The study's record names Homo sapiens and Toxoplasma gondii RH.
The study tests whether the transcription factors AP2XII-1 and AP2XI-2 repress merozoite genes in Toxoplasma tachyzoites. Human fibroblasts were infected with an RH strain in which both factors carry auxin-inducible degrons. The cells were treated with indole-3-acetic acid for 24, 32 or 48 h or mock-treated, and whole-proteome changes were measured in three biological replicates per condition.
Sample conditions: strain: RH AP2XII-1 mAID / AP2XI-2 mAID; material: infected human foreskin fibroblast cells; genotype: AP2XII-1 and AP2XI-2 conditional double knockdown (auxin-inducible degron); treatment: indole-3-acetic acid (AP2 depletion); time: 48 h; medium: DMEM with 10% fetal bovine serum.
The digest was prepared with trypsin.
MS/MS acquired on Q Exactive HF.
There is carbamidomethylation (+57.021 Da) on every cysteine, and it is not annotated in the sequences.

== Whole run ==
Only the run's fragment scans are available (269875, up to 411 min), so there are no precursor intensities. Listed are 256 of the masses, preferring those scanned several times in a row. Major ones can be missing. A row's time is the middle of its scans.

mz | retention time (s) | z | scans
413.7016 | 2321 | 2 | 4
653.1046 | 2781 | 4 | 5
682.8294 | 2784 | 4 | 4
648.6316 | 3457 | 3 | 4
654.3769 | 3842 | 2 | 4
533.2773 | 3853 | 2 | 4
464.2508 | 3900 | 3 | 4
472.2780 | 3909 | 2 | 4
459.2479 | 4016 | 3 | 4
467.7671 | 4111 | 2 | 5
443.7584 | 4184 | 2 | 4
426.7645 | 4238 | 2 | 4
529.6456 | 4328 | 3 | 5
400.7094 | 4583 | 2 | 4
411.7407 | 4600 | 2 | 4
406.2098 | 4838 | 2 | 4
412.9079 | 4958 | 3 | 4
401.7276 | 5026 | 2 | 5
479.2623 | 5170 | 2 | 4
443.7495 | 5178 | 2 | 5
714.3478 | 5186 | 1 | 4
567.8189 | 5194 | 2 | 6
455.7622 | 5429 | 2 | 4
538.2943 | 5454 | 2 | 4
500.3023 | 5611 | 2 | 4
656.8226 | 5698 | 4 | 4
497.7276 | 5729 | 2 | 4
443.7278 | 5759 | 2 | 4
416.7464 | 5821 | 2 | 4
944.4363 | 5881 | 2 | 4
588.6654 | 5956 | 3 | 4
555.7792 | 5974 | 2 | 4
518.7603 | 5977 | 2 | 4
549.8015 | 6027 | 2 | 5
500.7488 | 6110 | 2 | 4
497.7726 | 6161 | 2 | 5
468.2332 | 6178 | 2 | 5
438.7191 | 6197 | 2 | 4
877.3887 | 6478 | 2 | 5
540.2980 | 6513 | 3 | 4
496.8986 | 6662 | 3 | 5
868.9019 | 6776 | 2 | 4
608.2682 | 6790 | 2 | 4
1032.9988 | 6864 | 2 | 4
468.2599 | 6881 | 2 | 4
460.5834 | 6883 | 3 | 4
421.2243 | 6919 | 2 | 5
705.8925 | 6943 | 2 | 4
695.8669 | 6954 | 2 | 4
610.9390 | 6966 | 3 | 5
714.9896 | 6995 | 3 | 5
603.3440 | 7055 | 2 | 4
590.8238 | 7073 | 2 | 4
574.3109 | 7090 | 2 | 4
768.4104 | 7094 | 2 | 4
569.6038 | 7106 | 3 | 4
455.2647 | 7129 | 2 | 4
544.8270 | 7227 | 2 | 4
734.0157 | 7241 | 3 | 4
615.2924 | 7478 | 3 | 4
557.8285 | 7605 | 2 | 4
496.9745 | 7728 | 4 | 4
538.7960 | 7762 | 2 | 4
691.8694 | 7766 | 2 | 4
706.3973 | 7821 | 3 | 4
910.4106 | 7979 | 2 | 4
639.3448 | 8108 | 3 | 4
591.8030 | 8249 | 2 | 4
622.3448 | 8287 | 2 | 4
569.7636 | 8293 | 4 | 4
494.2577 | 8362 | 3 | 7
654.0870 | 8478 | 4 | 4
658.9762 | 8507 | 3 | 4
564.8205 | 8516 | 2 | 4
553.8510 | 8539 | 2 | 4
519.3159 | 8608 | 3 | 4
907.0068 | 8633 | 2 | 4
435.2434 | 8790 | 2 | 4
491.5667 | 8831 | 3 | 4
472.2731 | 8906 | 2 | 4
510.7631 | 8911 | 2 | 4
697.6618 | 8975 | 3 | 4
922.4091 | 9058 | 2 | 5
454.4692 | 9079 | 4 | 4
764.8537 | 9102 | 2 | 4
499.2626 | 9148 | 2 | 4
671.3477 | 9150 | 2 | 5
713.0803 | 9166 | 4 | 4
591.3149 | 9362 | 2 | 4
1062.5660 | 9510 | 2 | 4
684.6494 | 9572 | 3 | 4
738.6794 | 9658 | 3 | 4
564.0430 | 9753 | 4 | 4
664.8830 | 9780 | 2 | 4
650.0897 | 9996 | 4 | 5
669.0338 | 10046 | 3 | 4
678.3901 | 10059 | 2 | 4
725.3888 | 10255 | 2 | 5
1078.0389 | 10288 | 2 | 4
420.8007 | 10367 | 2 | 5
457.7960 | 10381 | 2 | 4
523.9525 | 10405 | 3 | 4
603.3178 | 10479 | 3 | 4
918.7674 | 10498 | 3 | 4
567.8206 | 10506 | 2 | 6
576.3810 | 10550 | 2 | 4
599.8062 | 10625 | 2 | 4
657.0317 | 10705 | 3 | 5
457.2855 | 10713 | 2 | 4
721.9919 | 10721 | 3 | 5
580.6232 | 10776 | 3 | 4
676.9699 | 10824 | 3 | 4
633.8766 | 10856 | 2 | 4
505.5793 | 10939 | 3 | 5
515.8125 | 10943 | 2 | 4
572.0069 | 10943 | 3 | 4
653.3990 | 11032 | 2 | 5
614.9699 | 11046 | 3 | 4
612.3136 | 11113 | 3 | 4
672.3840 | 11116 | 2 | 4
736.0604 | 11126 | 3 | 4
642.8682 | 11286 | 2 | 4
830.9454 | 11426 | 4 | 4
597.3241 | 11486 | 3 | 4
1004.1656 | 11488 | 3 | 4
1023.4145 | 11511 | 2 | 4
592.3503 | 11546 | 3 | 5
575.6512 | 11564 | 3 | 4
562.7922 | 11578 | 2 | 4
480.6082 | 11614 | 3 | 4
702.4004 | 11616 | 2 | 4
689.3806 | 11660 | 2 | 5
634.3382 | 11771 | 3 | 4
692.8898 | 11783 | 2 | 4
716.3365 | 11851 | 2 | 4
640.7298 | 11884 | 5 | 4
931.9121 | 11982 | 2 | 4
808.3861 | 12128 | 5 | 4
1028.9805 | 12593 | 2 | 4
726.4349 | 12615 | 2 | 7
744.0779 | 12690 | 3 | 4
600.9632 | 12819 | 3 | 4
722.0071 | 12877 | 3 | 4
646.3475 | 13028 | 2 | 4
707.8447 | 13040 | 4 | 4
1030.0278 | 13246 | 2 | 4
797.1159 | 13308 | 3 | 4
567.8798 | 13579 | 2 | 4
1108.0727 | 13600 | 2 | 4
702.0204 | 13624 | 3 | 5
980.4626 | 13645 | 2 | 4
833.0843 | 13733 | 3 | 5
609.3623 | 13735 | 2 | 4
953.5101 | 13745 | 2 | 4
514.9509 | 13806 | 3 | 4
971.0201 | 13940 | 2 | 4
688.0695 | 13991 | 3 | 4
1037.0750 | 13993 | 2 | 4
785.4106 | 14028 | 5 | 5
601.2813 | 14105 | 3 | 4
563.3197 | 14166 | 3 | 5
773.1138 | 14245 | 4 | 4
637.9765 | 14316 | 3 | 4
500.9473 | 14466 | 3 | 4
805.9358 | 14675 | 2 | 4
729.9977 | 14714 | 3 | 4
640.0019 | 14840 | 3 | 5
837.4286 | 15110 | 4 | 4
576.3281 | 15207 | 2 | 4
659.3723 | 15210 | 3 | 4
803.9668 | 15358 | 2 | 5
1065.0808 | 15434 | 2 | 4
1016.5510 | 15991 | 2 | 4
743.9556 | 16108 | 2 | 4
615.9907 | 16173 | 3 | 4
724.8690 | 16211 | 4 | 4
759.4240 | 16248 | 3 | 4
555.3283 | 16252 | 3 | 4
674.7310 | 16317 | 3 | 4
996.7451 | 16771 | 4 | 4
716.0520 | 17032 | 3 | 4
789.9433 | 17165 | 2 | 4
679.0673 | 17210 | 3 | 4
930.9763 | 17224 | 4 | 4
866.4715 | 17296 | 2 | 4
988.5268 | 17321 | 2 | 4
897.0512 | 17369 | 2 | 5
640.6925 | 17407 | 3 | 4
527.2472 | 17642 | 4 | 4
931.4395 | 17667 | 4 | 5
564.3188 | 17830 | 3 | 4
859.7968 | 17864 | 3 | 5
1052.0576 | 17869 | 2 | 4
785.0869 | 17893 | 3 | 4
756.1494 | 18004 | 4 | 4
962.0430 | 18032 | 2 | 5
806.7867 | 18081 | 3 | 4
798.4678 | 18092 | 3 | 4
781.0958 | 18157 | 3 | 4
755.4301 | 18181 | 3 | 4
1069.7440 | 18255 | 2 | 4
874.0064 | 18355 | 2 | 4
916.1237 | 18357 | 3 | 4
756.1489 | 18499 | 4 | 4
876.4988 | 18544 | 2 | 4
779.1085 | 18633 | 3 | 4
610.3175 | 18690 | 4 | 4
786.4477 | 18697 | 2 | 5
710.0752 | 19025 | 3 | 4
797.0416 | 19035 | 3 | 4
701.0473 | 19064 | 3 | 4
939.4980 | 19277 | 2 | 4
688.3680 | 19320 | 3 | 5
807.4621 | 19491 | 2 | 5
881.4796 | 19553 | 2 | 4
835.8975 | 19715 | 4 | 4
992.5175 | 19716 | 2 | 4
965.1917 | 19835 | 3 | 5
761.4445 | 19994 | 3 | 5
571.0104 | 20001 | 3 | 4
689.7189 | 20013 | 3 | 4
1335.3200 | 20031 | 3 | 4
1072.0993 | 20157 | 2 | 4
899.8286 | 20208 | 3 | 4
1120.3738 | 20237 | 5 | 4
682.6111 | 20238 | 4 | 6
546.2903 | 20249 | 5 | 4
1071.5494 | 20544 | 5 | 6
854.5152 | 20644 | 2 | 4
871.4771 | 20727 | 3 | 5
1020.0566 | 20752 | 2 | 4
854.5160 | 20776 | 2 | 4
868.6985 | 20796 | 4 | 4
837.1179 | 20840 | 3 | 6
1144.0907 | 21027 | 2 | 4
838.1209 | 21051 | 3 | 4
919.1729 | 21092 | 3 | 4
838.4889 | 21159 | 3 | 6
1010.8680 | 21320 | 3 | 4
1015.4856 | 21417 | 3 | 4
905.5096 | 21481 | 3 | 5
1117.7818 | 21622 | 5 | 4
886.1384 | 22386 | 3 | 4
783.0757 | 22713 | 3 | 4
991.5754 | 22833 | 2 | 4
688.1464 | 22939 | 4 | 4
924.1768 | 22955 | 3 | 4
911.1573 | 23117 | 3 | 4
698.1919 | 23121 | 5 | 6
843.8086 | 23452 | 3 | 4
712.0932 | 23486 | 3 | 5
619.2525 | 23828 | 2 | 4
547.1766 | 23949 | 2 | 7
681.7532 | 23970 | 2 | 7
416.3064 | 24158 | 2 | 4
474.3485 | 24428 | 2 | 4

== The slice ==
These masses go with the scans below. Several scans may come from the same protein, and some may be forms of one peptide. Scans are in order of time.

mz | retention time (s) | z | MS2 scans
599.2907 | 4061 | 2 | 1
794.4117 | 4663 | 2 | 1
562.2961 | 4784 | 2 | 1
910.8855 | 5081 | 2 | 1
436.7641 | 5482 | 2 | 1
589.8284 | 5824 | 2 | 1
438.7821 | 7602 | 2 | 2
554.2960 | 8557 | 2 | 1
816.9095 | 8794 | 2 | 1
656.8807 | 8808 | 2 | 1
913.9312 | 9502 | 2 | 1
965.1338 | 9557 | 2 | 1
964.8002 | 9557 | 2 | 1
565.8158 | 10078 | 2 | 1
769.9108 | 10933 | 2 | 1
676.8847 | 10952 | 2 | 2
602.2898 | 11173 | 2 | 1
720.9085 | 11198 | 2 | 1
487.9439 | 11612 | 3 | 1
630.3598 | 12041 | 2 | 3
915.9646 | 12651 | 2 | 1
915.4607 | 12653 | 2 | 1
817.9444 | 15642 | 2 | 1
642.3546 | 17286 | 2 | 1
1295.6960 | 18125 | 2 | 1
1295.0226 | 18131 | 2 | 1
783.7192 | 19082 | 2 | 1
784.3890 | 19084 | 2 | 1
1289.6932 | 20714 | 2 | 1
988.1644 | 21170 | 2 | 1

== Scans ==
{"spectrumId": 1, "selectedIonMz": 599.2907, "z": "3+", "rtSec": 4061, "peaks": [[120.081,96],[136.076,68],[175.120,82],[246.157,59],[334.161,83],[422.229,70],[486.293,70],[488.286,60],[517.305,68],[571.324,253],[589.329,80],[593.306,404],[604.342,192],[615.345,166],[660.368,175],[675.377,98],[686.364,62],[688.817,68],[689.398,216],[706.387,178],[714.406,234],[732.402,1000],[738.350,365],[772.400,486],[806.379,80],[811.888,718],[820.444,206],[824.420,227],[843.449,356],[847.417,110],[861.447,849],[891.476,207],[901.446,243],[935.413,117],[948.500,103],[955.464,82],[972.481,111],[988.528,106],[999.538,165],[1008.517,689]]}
Potential peptides: {"ATFVDREEEETLEAR as its M+1 isotope": 0.99}
Ion assignments: y13 2+ 811.888 | y12 2+ 738.350 | y5-H2O 571.324 | y7 847.417 | Imm-F 120.081 | y1 175.120 | y5 589.329 | y11 2+ 688.817 | y4 488.286 | y2 246.157

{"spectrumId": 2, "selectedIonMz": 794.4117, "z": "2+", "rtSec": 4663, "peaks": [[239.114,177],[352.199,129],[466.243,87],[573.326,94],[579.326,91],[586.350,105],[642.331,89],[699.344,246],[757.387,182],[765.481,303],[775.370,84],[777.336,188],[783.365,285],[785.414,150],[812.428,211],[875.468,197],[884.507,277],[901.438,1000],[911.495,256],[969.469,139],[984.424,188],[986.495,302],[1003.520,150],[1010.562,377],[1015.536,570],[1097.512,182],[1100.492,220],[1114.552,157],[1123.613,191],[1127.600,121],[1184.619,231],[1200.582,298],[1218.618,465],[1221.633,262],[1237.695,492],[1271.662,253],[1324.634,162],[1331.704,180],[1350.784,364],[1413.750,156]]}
Potential peptides: {"QQLSQQCELLNVK": 0.90}
Ion assignments: y10 1218.618 | y8-NH3 986.495 | y10-H2O 1200.582 | y7 875.468 | b8-H2O 984.424 | b9-H2O 1097.512 | y11 1331.704 | b2-H2O 239.114 | b11-H2O 1324.634 | y9-NH3 1114.552 | prec-H2O 2+ 785.414 | y8 1003.520 | b3-H2O 352.199

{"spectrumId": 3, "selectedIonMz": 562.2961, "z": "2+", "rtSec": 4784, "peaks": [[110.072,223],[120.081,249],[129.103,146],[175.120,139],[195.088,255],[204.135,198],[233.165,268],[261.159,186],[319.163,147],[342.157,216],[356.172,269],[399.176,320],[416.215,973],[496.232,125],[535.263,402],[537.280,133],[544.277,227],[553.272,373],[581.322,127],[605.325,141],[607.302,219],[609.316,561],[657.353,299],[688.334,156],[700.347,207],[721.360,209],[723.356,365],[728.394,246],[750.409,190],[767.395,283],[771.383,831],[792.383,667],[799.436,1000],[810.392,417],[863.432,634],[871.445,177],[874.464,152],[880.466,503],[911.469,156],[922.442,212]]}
Potential peptides: {"LFAALENAM[Oxidation]K": 0.90}
Ion assignments: y8-CH4SO 799.436 | y7 792.383 | y8 863.432 | y6-CH4SO 657.353 | a2 233.165 | Imm-F 120.081 | y7-CH4SO 728.394 | y5-CH4SO 544.277 | y6 721.360 | b2 261.159 | y1-H2O 129.103

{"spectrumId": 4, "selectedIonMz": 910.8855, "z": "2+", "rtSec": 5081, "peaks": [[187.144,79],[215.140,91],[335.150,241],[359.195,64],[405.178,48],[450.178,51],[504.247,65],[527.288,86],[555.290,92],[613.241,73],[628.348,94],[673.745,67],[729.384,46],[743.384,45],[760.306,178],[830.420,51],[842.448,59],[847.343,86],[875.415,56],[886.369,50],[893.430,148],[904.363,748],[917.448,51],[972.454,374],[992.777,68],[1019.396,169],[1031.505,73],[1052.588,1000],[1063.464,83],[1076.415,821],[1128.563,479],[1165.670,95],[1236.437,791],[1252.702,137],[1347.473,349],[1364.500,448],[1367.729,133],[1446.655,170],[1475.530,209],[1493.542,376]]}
Potential peptides: {"TLLEQCGDGSFYDCR": 0.99}
Ion assignments: y9 1076.415 | y10 1236.437 | y7 904.363 | y11 1364.500 | y12 1493.542 | y11-NH3 1347.473 | y2 335.150 | y12-H2O 1475.530 | y5 760.306 | y8 1019.396 | b2 215.140 | y6 847.343 | a2 187.144 | y4 613.241 | y11-H2O 2+ 673.745 | y3 450.178

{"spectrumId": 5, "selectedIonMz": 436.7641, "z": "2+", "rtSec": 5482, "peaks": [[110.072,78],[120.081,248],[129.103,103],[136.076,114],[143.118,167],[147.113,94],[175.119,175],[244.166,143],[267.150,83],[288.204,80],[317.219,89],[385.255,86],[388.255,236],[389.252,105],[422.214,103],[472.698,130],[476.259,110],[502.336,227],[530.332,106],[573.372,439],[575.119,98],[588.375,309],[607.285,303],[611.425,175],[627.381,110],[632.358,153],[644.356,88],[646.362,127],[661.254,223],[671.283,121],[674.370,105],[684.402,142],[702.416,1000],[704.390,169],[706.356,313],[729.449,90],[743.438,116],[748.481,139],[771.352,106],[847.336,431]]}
Potential peptides: {"GLEALTLR": 0.99}
Ion assignments: y6 702.416 | y5 573.372 | y4 502.336 | y1 175.119 | a2 143.118 | y6-H2O 684.402 | y3 389.252 | y2 288.204

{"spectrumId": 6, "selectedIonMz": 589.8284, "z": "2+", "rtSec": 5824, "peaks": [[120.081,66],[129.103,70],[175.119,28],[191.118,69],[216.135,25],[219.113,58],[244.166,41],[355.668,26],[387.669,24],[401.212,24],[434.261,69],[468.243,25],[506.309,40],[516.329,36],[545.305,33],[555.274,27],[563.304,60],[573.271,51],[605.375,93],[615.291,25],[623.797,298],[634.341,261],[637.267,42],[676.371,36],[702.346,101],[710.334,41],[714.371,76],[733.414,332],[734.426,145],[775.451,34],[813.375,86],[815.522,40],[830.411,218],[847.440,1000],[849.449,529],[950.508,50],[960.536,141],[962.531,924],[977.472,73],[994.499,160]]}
Potential peptides: {"AFLNVAETVSK": 0.99}
Ion assignments: y7 733.414 | y6 634.341 | y9 960.536 | y1-H2O 129.103 | y4 434.261 | a2 191.118 | Imm-F 120.081 | y5 563.304 | b2 219.113 | b5 545.305 | y2-H2O 216.135

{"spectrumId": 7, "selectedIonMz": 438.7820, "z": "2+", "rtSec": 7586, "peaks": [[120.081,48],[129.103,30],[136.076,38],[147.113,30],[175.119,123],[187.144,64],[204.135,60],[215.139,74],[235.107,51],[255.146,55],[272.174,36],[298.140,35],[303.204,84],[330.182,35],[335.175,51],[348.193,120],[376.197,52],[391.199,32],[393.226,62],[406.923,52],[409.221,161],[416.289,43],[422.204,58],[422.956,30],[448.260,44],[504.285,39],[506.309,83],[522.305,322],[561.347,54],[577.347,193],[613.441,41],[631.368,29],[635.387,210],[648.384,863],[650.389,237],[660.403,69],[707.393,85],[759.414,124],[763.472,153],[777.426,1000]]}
Potential peptides: {"ILSFIVGK": 0.90}
Ion assignments: y6 650.389 | y7 763.472 | y3 303.204 | y2 204.135 | Imm-F 120.081 | y4 416.289 | y1-H2O 129.103 | y1 147.113

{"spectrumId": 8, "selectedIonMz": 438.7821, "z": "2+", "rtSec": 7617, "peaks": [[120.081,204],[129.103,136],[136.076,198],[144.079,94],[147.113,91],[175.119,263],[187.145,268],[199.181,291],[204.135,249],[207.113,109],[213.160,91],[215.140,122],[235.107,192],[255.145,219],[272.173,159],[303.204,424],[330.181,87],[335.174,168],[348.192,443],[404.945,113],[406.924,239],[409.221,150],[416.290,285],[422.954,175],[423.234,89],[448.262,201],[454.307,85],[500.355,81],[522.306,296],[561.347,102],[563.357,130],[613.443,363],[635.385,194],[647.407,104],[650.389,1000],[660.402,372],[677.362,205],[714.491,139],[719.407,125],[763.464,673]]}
The same precursor as scan 7. Recurring here: scan 7's y1, y2, y3, y4 and y6.
Potential peptides: {"ILSFIVGK": 0.99}
Ion assignments: y6 650.389 | internal-LSF 348.192 | y3 303.204 | a2 199.181 | y4 416.290 | y2 204.135 | Imm-F 120.081 | y1-H2O 129.103 | y5 563.357 | y1 147.113 | internal-LSF-H2O 330.181

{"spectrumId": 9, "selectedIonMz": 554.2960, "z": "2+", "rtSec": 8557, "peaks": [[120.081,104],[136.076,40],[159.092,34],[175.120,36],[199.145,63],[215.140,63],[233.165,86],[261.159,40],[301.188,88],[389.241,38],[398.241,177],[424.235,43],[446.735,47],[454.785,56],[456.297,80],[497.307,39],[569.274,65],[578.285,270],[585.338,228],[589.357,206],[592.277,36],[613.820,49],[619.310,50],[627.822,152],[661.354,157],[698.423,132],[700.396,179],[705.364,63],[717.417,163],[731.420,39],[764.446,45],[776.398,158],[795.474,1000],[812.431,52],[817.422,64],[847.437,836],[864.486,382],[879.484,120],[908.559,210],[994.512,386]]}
Compared with scan 3, the neutral mass is about 16.00 Da lighter. The peaks in common include scan 3's b2. Moved by the same mass: scan 3's y6 to 705.364, y7 to 776.398, y8 to 847.437.
Potential peptides: {"LFAALENAMK": 0.99}
Ion assignments: y8 847.437 | y9 994.512 | y7 776.398 | Imm-F 120.081 | a2 233.165 | y6 705.364 | b8-H2O 812.431 | b2 261.159 | y5 592.277
Probably mixed in: VVLPIEAPIR, charge 2, m/z 553.85; its peaks: y1 175.120 | b2 199.145 | y4 456.297 | y5 585.338 | y6 698.423 | y7 795.474 | y8 908.559

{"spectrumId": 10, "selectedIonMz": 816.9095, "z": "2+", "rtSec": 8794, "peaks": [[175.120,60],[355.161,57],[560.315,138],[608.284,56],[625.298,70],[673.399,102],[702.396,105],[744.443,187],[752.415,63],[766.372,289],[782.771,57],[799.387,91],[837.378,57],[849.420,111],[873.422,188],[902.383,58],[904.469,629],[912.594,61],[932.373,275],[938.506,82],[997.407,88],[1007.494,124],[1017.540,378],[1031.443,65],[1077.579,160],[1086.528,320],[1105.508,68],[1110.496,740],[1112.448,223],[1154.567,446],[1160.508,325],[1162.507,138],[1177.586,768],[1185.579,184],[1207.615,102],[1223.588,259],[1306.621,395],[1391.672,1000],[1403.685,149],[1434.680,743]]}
Potential peptides: {"VPGAECLCALAGGSLR as its M+2 isotope": 0.99}
Ion assignments: y11 1177.586 | y14 1434.680 | y9 904.469 | y12 1306.621 | y10 1017.540 | y15 2+ 766.372 | y8 744.443 | y6 560.315 | y7 673.399 | y1 175.120 | internal-PGAE 355.161

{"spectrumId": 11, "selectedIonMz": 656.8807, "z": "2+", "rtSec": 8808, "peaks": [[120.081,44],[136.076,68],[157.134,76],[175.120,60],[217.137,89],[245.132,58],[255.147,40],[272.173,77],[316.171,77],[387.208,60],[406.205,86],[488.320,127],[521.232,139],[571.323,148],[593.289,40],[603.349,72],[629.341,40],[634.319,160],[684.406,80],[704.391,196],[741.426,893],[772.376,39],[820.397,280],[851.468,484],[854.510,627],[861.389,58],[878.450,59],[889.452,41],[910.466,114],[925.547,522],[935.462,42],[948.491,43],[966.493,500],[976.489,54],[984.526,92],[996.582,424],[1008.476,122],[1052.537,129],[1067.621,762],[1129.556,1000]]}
Potential peptides: {"MLAAAIGIAEVPR as its M+1 isotope": 0.99}
Ion assignments: b8 741.426 | y11 1067.621 | y8 854.510 | y9 925.547 | y10 996.582 | b6 571.323 | a2 217.137 | y6 684.406 | b3 316.171 | y2 272.173 | b4 387.208 | y1 175.120 | b2 245.132 | y2-NH3 255.147

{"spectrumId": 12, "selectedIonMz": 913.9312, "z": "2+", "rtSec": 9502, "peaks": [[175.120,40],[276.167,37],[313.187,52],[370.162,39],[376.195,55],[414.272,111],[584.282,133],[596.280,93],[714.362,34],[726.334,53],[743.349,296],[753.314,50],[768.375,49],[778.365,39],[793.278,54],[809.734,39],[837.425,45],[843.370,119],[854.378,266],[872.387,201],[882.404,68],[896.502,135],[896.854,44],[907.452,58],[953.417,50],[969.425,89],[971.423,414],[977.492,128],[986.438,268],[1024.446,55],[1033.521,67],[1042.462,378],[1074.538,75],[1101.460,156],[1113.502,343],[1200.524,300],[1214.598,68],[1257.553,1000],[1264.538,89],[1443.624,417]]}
Potential peptides: {"VVNAWGSAAGAGSDFFDR": 0.99}
Ion assignments: y13 1257.553 | y14 1443.624 | y9 971.423 | y10 1042.462 | y11 1113.502 | y12 1200.524 | y4 584.282 | y7 843.370 | y10-H2O 1024.446 | b3 313.187 | y9-H2O 953.417 | b8-NH3 768.375 | y1 175.120 | b7 714.362

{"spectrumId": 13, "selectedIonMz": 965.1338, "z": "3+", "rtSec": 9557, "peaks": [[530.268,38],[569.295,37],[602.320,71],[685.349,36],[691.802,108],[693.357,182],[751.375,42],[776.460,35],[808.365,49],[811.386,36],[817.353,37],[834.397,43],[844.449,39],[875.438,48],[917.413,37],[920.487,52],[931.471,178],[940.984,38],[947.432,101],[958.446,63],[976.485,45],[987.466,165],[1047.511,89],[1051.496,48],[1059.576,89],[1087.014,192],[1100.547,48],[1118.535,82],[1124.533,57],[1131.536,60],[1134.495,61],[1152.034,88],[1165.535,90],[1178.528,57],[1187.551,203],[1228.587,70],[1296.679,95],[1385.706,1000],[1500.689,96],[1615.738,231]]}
Potential peptides: {"AALTYAEAQNMIDDPNDKSELAENLR as its M+1 isotope": 0.90}
Ion assignments: y12 1385.706 | y14 1615.738 | y19 2+ 1087.014 | y12 2+ 693.357 | y8 931.471 | y17 2+ 987.466 | y9 1059.576 | y5 602.320 | y21-NH3 2+ 1178.528 | y14 2+ 808.365 | y18 2+ 1051.496 | y7 844.449

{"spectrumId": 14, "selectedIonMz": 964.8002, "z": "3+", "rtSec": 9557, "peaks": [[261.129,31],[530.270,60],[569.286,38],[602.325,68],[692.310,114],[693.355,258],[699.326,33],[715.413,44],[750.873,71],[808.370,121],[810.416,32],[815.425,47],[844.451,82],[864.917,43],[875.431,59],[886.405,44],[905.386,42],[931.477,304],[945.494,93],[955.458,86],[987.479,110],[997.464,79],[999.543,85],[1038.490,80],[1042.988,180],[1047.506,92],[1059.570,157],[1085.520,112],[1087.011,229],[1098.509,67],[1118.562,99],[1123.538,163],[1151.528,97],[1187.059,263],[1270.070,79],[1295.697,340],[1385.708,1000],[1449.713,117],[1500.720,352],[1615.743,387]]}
Potential peptides: {"AALTYAEAQNMIDDPNDKSELAENLR": 0.99}
Ion assignments: y12 1385.708 | y14 1615.743 | y13 1500.720 | y8 931.477 | y21 2+ 1187.059 | y12 2+ 693.355 | y19 2+ 1087.011 | y18-NH3 2+ 1042.988 | y9 1059.570 | y14 2+ 808.370 | y17 2+ 987.479 | y20 2+ 1151.528 | y7 844.451 | y13 2+ 750.873 | y5 602.325 | y6 715.413 | y15 2+ 864.917

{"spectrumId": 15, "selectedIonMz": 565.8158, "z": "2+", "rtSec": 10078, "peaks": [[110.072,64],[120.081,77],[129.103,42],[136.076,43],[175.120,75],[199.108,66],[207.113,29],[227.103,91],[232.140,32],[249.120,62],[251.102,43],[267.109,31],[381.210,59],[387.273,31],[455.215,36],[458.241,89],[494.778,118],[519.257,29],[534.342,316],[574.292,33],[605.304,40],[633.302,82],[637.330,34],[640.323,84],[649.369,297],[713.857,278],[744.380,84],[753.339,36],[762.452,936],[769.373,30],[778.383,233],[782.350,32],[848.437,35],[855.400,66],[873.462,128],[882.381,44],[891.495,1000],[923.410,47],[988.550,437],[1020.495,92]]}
Potential peptides: {"AAPELDFLVR": 0.99}
Ion assignments: y7 891.495 | y6 762.452 | y8 988.550 | y4 534.342 | y5 649.369 | y8 2+ 494.778 | internal-PE 227.103 | Imm-F 120.081 | y1 175.120 | internal-PE-CO 199.108 | internal-PELD 455.215 | y3 387.273

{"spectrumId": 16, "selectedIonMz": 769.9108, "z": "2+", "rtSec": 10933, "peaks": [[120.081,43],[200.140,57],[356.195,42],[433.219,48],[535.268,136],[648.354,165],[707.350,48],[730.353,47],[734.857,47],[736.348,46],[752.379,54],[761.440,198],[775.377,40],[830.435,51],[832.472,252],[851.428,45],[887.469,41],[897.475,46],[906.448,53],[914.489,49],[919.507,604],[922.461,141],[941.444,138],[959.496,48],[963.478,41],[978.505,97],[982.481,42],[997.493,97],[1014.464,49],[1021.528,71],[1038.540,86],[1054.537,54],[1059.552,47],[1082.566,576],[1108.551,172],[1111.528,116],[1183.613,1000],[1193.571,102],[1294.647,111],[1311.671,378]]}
Potential peptides: {"NLQTYSALLSLCR": 0.90}
Ion assignments: y10 1183.613 | y8 919.507 | y9 1082.566 | y11 1311.671 | y7 832.472 | y6 761.440 | y5 648.354 | y4 535.268 | y11-NH3 1294.647 | a2 200.140 | b6 707.350 | b3 356.195

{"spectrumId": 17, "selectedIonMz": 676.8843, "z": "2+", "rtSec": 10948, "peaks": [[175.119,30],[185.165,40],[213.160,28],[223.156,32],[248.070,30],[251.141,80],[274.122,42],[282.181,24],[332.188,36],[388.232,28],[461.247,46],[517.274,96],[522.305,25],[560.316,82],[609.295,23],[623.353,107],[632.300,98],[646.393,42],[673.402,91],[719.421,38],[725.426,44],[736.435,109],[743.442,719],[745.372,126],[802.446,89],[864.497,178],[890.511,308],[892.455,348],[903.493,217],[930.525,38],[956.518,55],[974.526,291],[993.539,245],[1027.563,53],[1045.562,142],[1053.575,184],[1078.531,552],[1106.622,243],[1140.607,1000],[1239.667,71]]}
Potential peptides: {"IVSYFPSASLLR": 0.99}
Ion assignments: y10 1140.607 | y7 743.442 | y8 890.511 | y9 1053.575 | y11 1239.667 | y7-H2O 725.426 | y6 646.393 | a2 185.165 | y1 175.119 | b2 213.160 | b3-H2O 282.181
Probably mixed in: LNEAAAGLNQAATELVQASR, charge 3, m/z 676.36; its peaks: y4 461.247 | y5 560.316 | y6 673.402 | y7 802.446 | y8 903.493 | y9 974.526 | y10 1045.562

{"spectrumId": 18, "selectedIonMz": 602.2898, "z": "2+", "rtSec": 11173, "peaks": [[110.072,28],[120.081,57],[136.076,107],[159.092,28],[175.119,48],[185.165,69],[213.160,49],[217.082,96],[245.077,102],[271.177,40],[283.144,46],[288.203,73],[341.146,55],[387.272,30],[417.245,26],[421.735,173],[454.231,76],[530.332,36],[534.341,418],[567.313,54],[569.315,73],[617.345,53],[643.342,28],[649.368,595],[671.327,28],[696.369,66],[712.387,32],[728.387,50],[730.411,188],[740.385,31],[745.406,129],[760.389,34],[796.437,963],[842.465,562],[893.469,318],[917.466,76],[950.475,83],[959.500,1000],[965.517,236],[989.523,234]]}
Potential peptides: {"DEYFDFVIR": 0.99}
Ion assignments: y7 959.500 | y6 796.437 | y5 649.368 | y4 534.341 | Imm-Y 136.076 | b2 245.077 | a2 217.082 | y2 288.203 | internal-VI-CO 185.165 | Imm-F 120.081 | internal-VI 213.160 | y1 175.119 | y2-NH3 271.177 | y3 387.272
Probably mixed in: AAVPSGASTGIYEALELR, charge 3, m/z 602.32; its peaks: y3 417.245 | y4 530.332 | y6 730.411 | y7 893.469

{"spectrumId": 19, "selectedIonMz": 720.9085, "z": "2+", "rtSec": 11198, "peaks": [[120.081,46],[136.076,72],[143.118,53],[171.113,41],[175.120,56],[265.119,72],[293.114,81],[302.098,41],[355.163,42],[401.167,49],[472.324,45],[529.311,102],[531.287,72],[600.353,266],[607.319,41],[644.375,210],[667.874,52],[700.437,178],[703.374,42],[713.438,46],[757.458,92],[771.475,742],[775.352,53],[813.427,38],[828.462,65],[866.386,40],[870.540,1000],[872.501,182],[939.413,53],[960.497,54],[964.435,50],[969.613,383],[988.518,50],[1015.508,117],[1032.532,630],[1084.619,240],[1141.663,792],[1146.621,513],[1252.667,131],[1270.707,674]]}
Potential peptides: {"AVEGDVVAVELLAR": 0.99}
Ion assignments: y8 870.540 | y11 1141.663 | y7 771.475 | y12 1270.707 | y9 969.613 | y6 700.437 | y1 175.120 | a2 143.118 | internal-VEGD 401.167 | y4 472.324 | b2 171.113 | internal-EGD 302.098

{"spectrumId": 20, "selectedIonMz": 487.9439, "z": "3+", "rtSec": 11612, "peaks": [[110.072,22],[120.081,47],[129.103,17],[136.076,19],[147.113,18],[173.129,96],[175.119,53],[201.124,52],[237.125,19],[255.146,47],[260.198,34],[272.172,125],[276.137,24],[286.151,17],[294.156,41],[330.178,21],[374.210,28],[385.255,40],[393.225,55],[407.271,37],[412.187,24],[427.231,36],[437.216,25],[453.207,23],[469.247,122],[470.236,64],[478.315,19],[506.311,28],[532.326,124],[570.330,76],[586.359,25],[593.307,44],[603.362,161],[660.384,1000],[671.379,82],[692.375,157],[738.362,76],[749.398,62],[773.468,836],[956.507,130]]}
Potential peptides: {"VGVHIADVTYFLK": 0.98}
Ion assignments: b7 692.375 | y8 956.507 | y5 671.379 | y4 570.330 | b4 393.225 | Imm-F 120.081 | internal-GVH 294.156 | y3 407.271 | y2 260.198 | b5 506.311 | internal-HIAD 437.216 | internal-TYF 412.187 | Imm-H 110.072 | a5 478.315 | Imm-Y 136.076 | y1 147.113 | a2 129.103
Probably mixed in: SLLGAFIPR, charge 2, m/z 487.30; its peaks: y1 175.119 | b2 201.124 | y2 272.172 | y3 385.255 | y4 532.326 | y5 603.362 | y6 660.384 | y7 773.468

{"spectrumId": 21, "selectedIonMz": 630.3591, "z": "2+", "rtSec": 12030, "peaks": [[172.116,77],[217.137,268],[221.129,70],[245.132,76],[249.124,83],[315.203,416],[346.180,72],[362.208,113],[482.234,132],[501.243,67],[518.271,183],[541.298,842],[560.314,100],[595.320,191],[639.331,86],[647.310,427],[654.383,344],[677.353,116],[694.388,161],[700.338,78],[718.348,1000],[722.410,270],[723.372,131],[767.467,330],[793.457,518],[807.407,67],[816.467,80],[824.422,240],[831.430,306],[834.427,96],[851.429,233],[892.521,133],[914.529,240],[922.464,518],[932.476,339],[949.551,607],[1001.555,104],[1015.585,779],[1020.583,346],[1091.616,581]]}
Potential peptides: {"MITFLLPEPAK": 0.99}
Ion assignments: y5 541.298 | y9 1015.585 | y3 315.203 | y6 654.383 | y7 767.467 | a2 217.137 | y8 914.529 | internal-ITF 362.208 | b7 816.467 | b2 245.132 | b3 346.180
Probably mixed in: NPAQALVEMTLAEQQSR, charge 3, m/z 629.32; its peaks: b5 482.234 | y4 518.271 | b6 595.320 | y5 647.310 | b7 694.388 | y6 718.348 | y7 831.430 | y8 932.476

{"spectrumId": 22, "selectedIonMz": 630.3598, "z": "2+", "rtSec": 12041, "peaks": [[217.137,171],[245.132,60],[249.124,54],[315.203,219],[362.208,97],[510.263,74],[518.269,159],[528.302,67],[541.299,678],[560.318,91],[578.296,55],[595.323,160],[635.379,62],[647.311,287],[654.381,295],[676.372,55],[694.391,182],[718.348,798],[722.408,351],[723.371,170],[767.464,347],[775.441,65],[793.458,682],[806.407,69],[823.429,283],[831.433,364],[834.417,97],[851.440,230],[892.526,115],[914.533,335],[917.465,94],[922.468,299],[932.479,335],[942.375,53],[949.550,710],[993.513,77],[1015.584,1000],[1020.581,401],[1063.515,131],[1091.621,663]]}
Same precursor as scan 21 and at about the same time. The peaks in common include that scan's b2, y3, y5, y6, y7, y8 and y9.
Potential peptides: {"MITFLLPEPAK": 0.99}
Ion assignments: y9 1015.584 | y5 541.299 | y7 767.464 | y8 914.533 | y6 654.381 | y3 315.203 | a2 217.137 | internal-ITF 362.208 | b2 245.132
Probably mixed in: NPAQALVEMTLAEQQSR, charge 3, m/z 629.32; its peaks: y4 518.269 | b6 595.323 | y5 647.311 | b7 694.391 | y6 718.348 | b8 823.429 | y7 831.433 | y8 932.479 | y9 1063.515

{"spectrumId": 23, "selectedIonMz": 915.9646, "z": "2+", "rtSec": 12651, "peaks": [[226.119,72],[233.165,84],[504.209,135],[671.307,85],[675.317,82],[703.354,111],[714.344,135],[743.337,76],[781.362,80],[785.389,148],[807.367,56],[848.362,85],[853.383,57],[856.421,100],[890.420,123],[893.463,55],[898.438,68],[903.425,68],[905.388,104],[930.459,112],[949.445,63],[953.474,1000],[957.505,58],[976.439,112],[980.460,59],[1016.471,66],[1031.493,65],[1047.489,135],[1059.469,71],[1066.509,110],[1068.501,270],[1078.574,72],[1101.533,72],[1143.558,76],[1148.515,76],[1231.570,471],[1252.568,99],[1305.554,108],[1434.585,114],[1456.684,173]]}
Potential peptides: {"FILPQYDPAAFEQYK as its M+1 isotope": 0.99}
Ion assignments: y8 953.474 | y10 1231.570 | y9 1068.501 | y12 1456.684 | y6 785.389 | internal-PQYD 504.209 | y5 714.344 | y7 856.421 | y11-H2O 2+ 671.307 | a2 233.165 | internal-PQ 226.119

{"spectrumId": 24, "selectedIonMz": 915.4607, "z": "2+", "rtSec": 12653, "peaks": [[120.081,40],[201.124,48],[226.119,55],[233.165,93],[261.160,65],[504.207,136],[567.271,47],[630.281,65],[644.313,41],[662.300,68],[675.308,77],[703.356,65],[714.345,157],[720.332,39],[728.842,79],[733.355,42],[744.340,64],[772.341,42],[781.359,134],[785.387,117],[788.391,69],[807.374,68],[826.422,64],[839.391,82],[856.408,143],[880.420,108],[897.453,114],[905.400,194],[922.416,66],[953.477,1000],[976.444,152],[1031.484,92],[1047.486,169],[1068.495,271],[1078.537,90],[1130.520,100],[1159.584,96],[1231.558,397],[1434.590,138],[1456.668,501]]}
Potential peptides: {"FILPQYDPAAFEQYK": 0.99}
Ion assignments: y8 953.477 | y12 1456.668 | y10 1231.558 | y9 1068.495 | y5 714.345 | y7 856.408 | internal-PQYD 504.207 | y6 785.387 | a2 233.165 | y7-NH3 839.391 | y12 2+ 728.842 | b2 261.160 | internal-PQ 226.119 | y4 567.271 | Imm-F 120.081 | y12-NH3 2+ 720.332

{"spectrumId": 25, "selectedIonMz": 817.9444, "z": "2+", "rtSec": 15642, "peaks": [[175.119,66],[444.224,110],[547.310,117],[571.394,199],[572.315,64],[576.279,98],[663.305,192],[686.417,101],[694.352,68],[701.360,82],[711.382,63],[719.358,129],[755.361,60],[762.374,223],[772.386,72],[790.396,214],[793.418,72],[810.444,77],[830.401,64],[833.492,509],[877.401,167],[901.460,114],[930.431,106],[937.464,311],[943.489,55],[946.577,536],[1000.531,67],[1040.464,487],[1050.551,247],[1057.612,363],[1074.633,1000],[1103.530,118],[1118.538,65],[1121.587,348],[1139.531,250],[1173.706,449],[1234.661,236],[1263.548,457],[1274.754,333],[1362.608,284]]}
Potential peptides: {"SSGETVQIFDALLVR": 0.99}
Ion assignments: y9 1074.633 | y8 946.577 | y7 833.492 | y10 1173.706 | y9-NH3 1057.612 | y11 1274.754 | y5 571.394 | y6 686.417 | y1 175.119

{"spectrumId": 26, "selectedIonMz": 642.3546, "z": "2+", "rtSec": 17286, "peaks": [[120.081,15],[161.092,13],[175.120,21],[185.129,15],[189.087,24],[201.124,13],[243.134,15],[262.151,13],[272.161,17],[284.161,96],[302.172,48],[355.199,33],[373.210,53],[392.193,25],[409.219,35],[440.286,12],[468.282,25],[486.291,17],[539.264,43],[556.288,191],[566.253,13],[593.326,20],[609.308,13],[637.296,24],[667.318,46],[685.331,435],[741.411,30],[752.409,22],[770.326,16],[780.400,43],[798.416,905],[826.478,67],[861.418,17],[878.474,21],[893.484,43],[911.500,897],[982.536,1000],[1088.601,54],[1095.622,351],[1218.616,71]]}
Potential peptides: {"TSLALLEFFSR": 0.99}
Ion assignments: y8 982.536 | y6 798.416 | y7 911.500 | y5 685.331 | y9 1095.622 | y4 556.288 | b3-H2O 284.161 | b4 373.210 | b3 302.172 | y5-H2O 667.318 | y7-H2O 893.484 | y4-NH3 539.264 | y6-H2O 780.400 | y3 409.219 | b4-H2O 355.199 | b5-H2O 468.282 | y3-NH3 392.193 | b2 189.087 | y1 175.120 | internal-SLA 272.161 | b5 486.291 | Imm-F 120.081 | internal-LA 185.129 | internal-LE 243.134 | internal-SL 201.124 | a2 161.092 | y2 262.151

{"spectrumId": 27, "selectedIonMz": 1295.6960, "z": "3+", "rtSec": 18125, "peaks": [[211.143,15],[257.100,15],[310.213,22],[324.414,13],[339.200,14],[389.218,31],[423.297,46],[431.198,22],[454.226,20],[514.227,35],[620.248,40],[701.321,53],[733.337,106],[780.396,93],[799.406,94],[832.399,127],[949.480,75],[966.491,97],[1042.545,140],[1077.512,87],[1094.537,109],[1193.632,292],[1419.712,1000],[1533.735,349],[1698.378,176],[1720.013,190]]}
Potential peptides: {"VISSSGSDVPLVLLPVSM[Oxidation]TPAVALNPEVQSVDLYGNAK as its M+2 isotope": 0.85}
Ion assignments: y13 1419.712 | y14 1533.735 | y11 1193.632 | b11 1042.545 | b9 832.399 | y10 1094.537 | b8 733.337 | y9 966.491 | y7 780.396 | y10-NH3 1077.512 | y9-NH3 949.480 | internal-PLVL 423.297 | y4 389.218 | internal-VPL 310.213 | internal-PVSM[Oxidation] 431.198 | internal-PL 211.143

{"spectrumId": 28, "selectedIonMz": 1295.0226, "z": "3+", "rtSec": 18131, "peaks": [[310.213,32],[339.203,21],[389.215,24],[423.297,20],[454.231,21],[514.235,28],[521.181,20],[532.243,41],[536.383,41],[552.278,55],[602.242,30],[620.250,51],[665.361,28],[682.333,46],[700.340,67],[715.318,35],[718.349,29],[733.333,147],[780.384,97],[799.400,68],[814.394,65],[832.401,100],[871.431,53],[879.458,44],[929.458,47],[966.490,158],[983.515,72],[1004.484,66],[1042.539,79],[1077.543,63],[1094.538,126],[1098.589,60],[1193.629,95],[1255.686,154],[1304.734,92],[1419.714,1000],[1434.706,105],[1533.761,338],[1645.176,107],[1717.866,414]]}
Potential peptides: {"VISSSGSDVPLVLLPVSM[Oxidation]TPAVALNPEVQSVDLYGNAK": 0.90}
Ion assignments: y13 1419.714 | y16 1717.866 | y14 1533.761 | y9 966.490 | b8 733.333 | y10 1094.538 | b9 832.401 | y7 780.384 | y11 1193.629 | b11 1042.539 | b9-H2O 814.394 | y5 552.278 | b10 929.458 | y8 879.458 | internal-PVSM[Oxidation]T 532.243 | internal-PLVLL 536.383 | b8-H2O 715.318 | internal-VPL 310.213 | y6 665.361 | y4 389.215 | internal-PAVA 339.203 | internal-LNPE 454.231 | internal-PLVL 423.297

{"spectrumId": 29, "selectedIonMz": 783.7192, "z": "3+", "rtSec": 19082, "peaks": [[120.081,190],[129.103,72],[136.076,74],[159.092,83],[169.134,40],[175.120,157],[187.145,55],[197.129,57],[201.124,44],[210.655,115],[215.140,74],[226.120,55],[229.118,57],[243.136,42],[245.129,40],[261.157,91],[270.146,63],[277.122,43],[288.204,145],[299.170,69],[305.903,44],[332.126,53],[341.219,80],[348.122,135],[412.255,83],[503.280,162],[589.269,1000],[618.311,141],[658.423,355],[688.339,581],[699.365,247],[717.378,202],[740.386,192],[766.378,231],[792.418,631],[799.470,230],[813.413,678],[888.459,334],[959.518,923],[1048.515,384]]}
Potential peptides: {"TDMLPSLLTTDLCSLVGNQDR": 0.90}
Ion assignments: y5 589.269 | y6 688.339 | y8 888.459 | y1 175.120 | b3 348.122

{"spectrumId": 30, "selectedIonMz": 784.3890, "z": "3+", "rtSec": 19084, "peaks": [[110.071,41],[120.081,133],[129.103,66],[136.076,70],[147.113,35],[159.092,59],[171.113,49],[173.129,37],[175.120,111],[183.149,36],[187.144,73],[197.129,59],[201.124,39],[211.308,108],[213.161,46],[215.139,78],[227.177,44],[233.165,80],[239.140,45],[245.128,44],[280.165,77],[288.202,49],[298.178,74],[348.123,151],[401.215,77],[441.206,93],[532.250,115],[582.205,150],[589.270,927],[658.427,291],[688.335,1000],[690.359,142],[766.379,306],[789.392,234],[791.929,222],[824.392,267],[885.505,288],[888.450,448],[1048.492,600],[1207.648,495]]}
Potential peptides: {"TDMLPSLLTTDLCSLVGNQDR as its M+2 isotope": 0.90}
Ion assignments: y6 688.335 | y5 589.270 | y9 1048.492 | y8 888.450 | b3 348.123 | y4 532.250 | y1 175.120 | internal-LT 215.139 | internal-LPS-H2O 280.165 | y7 2+ 401.215 | internal-LPS 298.178 | internal-LT-CO 187.144 | internal-LT-H2O 197.129 | internal-LV 213.161 | internal-LL 227.177 | internal-SL 201.124 | internal-SL-CO 173.129

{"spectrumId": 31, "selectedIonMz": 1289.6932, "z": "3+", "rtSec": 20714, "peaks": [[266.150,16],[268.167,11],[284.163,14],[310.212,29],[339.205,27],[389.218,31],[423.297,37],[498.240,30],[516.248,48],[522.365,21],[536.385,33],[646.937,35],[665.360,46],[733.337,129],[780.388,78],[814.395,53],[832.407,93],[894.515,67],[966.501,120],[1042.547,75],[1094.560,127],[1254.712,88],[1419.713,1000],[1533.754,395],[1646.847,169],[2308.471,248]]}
Relative to scan 28, this peptide measures about 15.99 Da lighter. Recurring here: scan 28's b11, y4, y6, y7, y9, y10, y13 and y14.
Potential peptides: {"VISSSGSDVPLVLLPVSMTPAVALNPEVQSVDLYGNAK": 0.90}
Ion assignments: y13 1419.713 | y14 1533.754 | y15 1646.847 | b8 733.337 | y10 1094.560 | y9 966.501 | b9 832.407 | b13 1254.712 | y7 780.388 | b11 1042.547 | b9-H2O 814.395 | internal-PVSMT 516.248 | y6 665.360 | internal-PLVL 423.297 | internal-PLVLL 536.385 | y4 389.218 | internal-VPL 310.212 | internal-PAVA 339.205 | internal-PVS-H2O 266.150 | internal-PVS 284.163 | internal-PAV 268.167

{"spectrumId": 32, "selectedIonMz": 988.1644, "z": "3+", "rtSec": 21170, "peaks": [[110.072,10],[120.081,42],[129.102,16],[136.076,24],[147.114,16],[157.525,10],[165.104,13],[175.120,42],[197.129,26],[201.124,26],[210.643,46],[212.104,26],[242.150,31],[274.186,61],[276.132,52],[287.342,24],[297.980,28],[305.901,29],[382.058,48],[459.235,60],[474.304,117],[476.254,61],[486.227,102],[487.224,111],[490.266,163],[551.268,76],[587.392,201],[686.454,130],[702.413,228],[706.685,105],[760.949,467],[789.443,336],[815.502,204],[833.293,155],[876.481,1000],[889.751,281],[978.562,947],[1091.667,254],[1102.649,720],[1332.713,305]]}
Potential peptides: {"QLDFLQEDPCINNCLLLSSVLSEVR": 0.90}
Ion assignments: y8 876.481 | y10 1102.649 | y7 789.443 | y6 702.413 | y4 490.266 | b4-NH3 487.224 | b4-H2O 486.227 | y2 274.186 | y1 175.120 | Imm-F 120.081 | b2 242.150 | internal-LS 201.124

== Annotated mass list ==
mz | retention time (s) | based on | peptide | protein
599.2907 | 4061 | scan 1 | ATFVDREEEETLEAR as its M+1 isotope | Ribosomal RNA-processing protein 44 (V4YVE3)
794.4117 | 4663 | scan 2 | QQLSQQCELLNVK | Ribosomal RNA-processing protein 44 (V4YVE3)
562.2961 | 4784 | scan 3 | LFAALENAM[Oxidation]K | Transmembrane protein (A0A7J6JVD0)
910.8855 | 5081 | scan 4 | TLLEQCGDGSFYDCR | Transmembrane protein (A0A7J6JVD0)
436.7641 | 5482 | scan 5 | GLEALTLR | Ribosomal RNA-processing protein 44 (V4YVE3)
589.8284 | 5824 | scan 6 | AFLNVAETVSK | Transmembrane protein (A0A7J6JVD0)
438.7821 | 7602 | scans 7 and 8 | ILSFIVGK | Transmembrane protein (A0A7J6JVD0)
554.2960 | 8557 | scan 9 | LFAALENAMK | Transmembrane protein (A0A7J6JVD0)
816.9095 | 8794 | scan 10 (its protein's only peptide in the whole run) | VPGAECLCALAGGSLR as its M+2 isotope | Elongation of fatty acids protein (B9QJ09) (rests on one peptide)
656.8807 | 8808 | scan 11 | MLAAAIGIAEVPR as its M+1 isotope | Ribosomal RNA-processing protein 44 (V4YVE3)
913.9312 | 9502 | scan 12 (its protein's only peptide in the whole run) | VVNAWGSAAGAGSDFFDR | Uncharacterized protein (B6KD22) (rests on one peptide)
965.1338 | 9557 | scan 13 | AALTYAEAQNMIDDPNDKSELAENLR as its M+1 isotope | Ribosomal RNA-processing protein 44 (V4YVE3)
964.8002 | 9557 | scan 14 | AALTYAEAQNMIDDPNDKSELAENLR | Ribosomal RNA-processing protein 44 (V4YVE3)
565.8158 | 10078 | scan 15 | AAPELDFLVR | Ribosomal RNA-processing protein 44 (V4YVE3)
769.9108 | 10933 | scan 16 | NLQTYSALLSLCR | Ribosomal RNA-processing protein 44 (V4YVE3)
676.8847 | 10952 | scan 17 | IVSYFPSASLLR | Ribosomal RNA-processing protein 44 (V4YVE3)
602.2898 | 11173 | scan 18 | DEYFDFVIR | Transmembrane protein (A0A7J6JVD0)
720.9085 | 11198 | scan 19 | AVEGDVVAVELLAR | Ribosomal RNA-processing protein 44 (V4YVE3)
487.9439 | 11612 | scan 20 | VGVHIADVTYFLK | Ribosomal RNA-processing protein 44 (V4YVE3)
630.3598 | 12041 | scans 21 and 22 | MITFLLPEPAK | Transmembrane protein (A0A7J6JVD0)
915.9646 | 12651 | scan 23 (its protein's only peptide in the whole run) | FILPQYDPAAFEQYK as its M+1 isotope | Uncharacterized protein (B9QH03) (rests on one peptide)
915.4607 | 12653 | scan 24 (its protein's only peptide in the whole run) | FILPQYDPAAFEQYK | Uncharacterized protein (B9QH03) (rests on one peptide)
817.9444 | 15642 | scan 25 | SSGETVQIFDALLVR | Ribosomal RNA-processing protein 44 (V4YVE3)
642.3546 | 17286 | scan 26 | TSLALLEFFSR | Transmembrane protein (A0A7J6JVD0)
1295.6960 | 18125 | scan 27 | VISSSGSDVPLVLLPVSM[Oxidation]TPAVALNPEVQSVDLYGNAK as its M+2 isotope | Putative transmembrane protein (B9QM95)
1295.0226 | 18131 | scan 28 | VISSSGSDVPLVLLPVSM[Oxidation]TPAVALNPEVQSVDLYGNAK | Putative transmembrane protein (B9QM95)
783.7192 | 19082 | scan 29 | TDMLPSLLTTDLCSLVGNQDR | Ribosomal RNA-processing protein 44 (V4YVE3)
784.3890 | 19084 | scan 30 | TDMLPSLLTTDLCSLVGNQDR as its M+2 isotope | Ribosomal RNA-processing protein 44 (V4YVE3)
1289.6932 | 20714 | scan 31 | VISSSGSDVPLVLLPVSMTPAVALNPEVQSVDLYGNAK | Putative transmembrane protein (B9QM95)
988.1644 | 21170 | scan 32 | QLDFLQEDPCINNCLLLSSVLSEVR | Ribosomal RNA-processing protein 44 (V4YVE3)

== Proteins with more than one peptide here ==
- Scans 1, 2, 5, 11, 13, 14, 15, 16, 17, 19, 20, 25, 29, 30 and 32: 13 peptides of Ribosomal RNA-processing protein 44 (BN1205_073440, V4YVE3, Toxoplasma gondii). These scans cover residues 121-145, 148-160, 201-215, 265-272, 380-393, 648-660, 683-703, 732-757, 869-880, 923-932, 1006-1018, 1024-1036 and 1109-1123 of its 1150 residues.
- Scans 3, 4, 6, 7, 8, 9, 18, 21, 22 and 26: 7 peptides of Transmembrane protein (TGRH88_059290, A0A7J6JVD0, Toxoplasma gondii). These scans cover residues 96-105, 178-192, 219-227, 445-455, 462-480 and 536-546 of its 771 residues.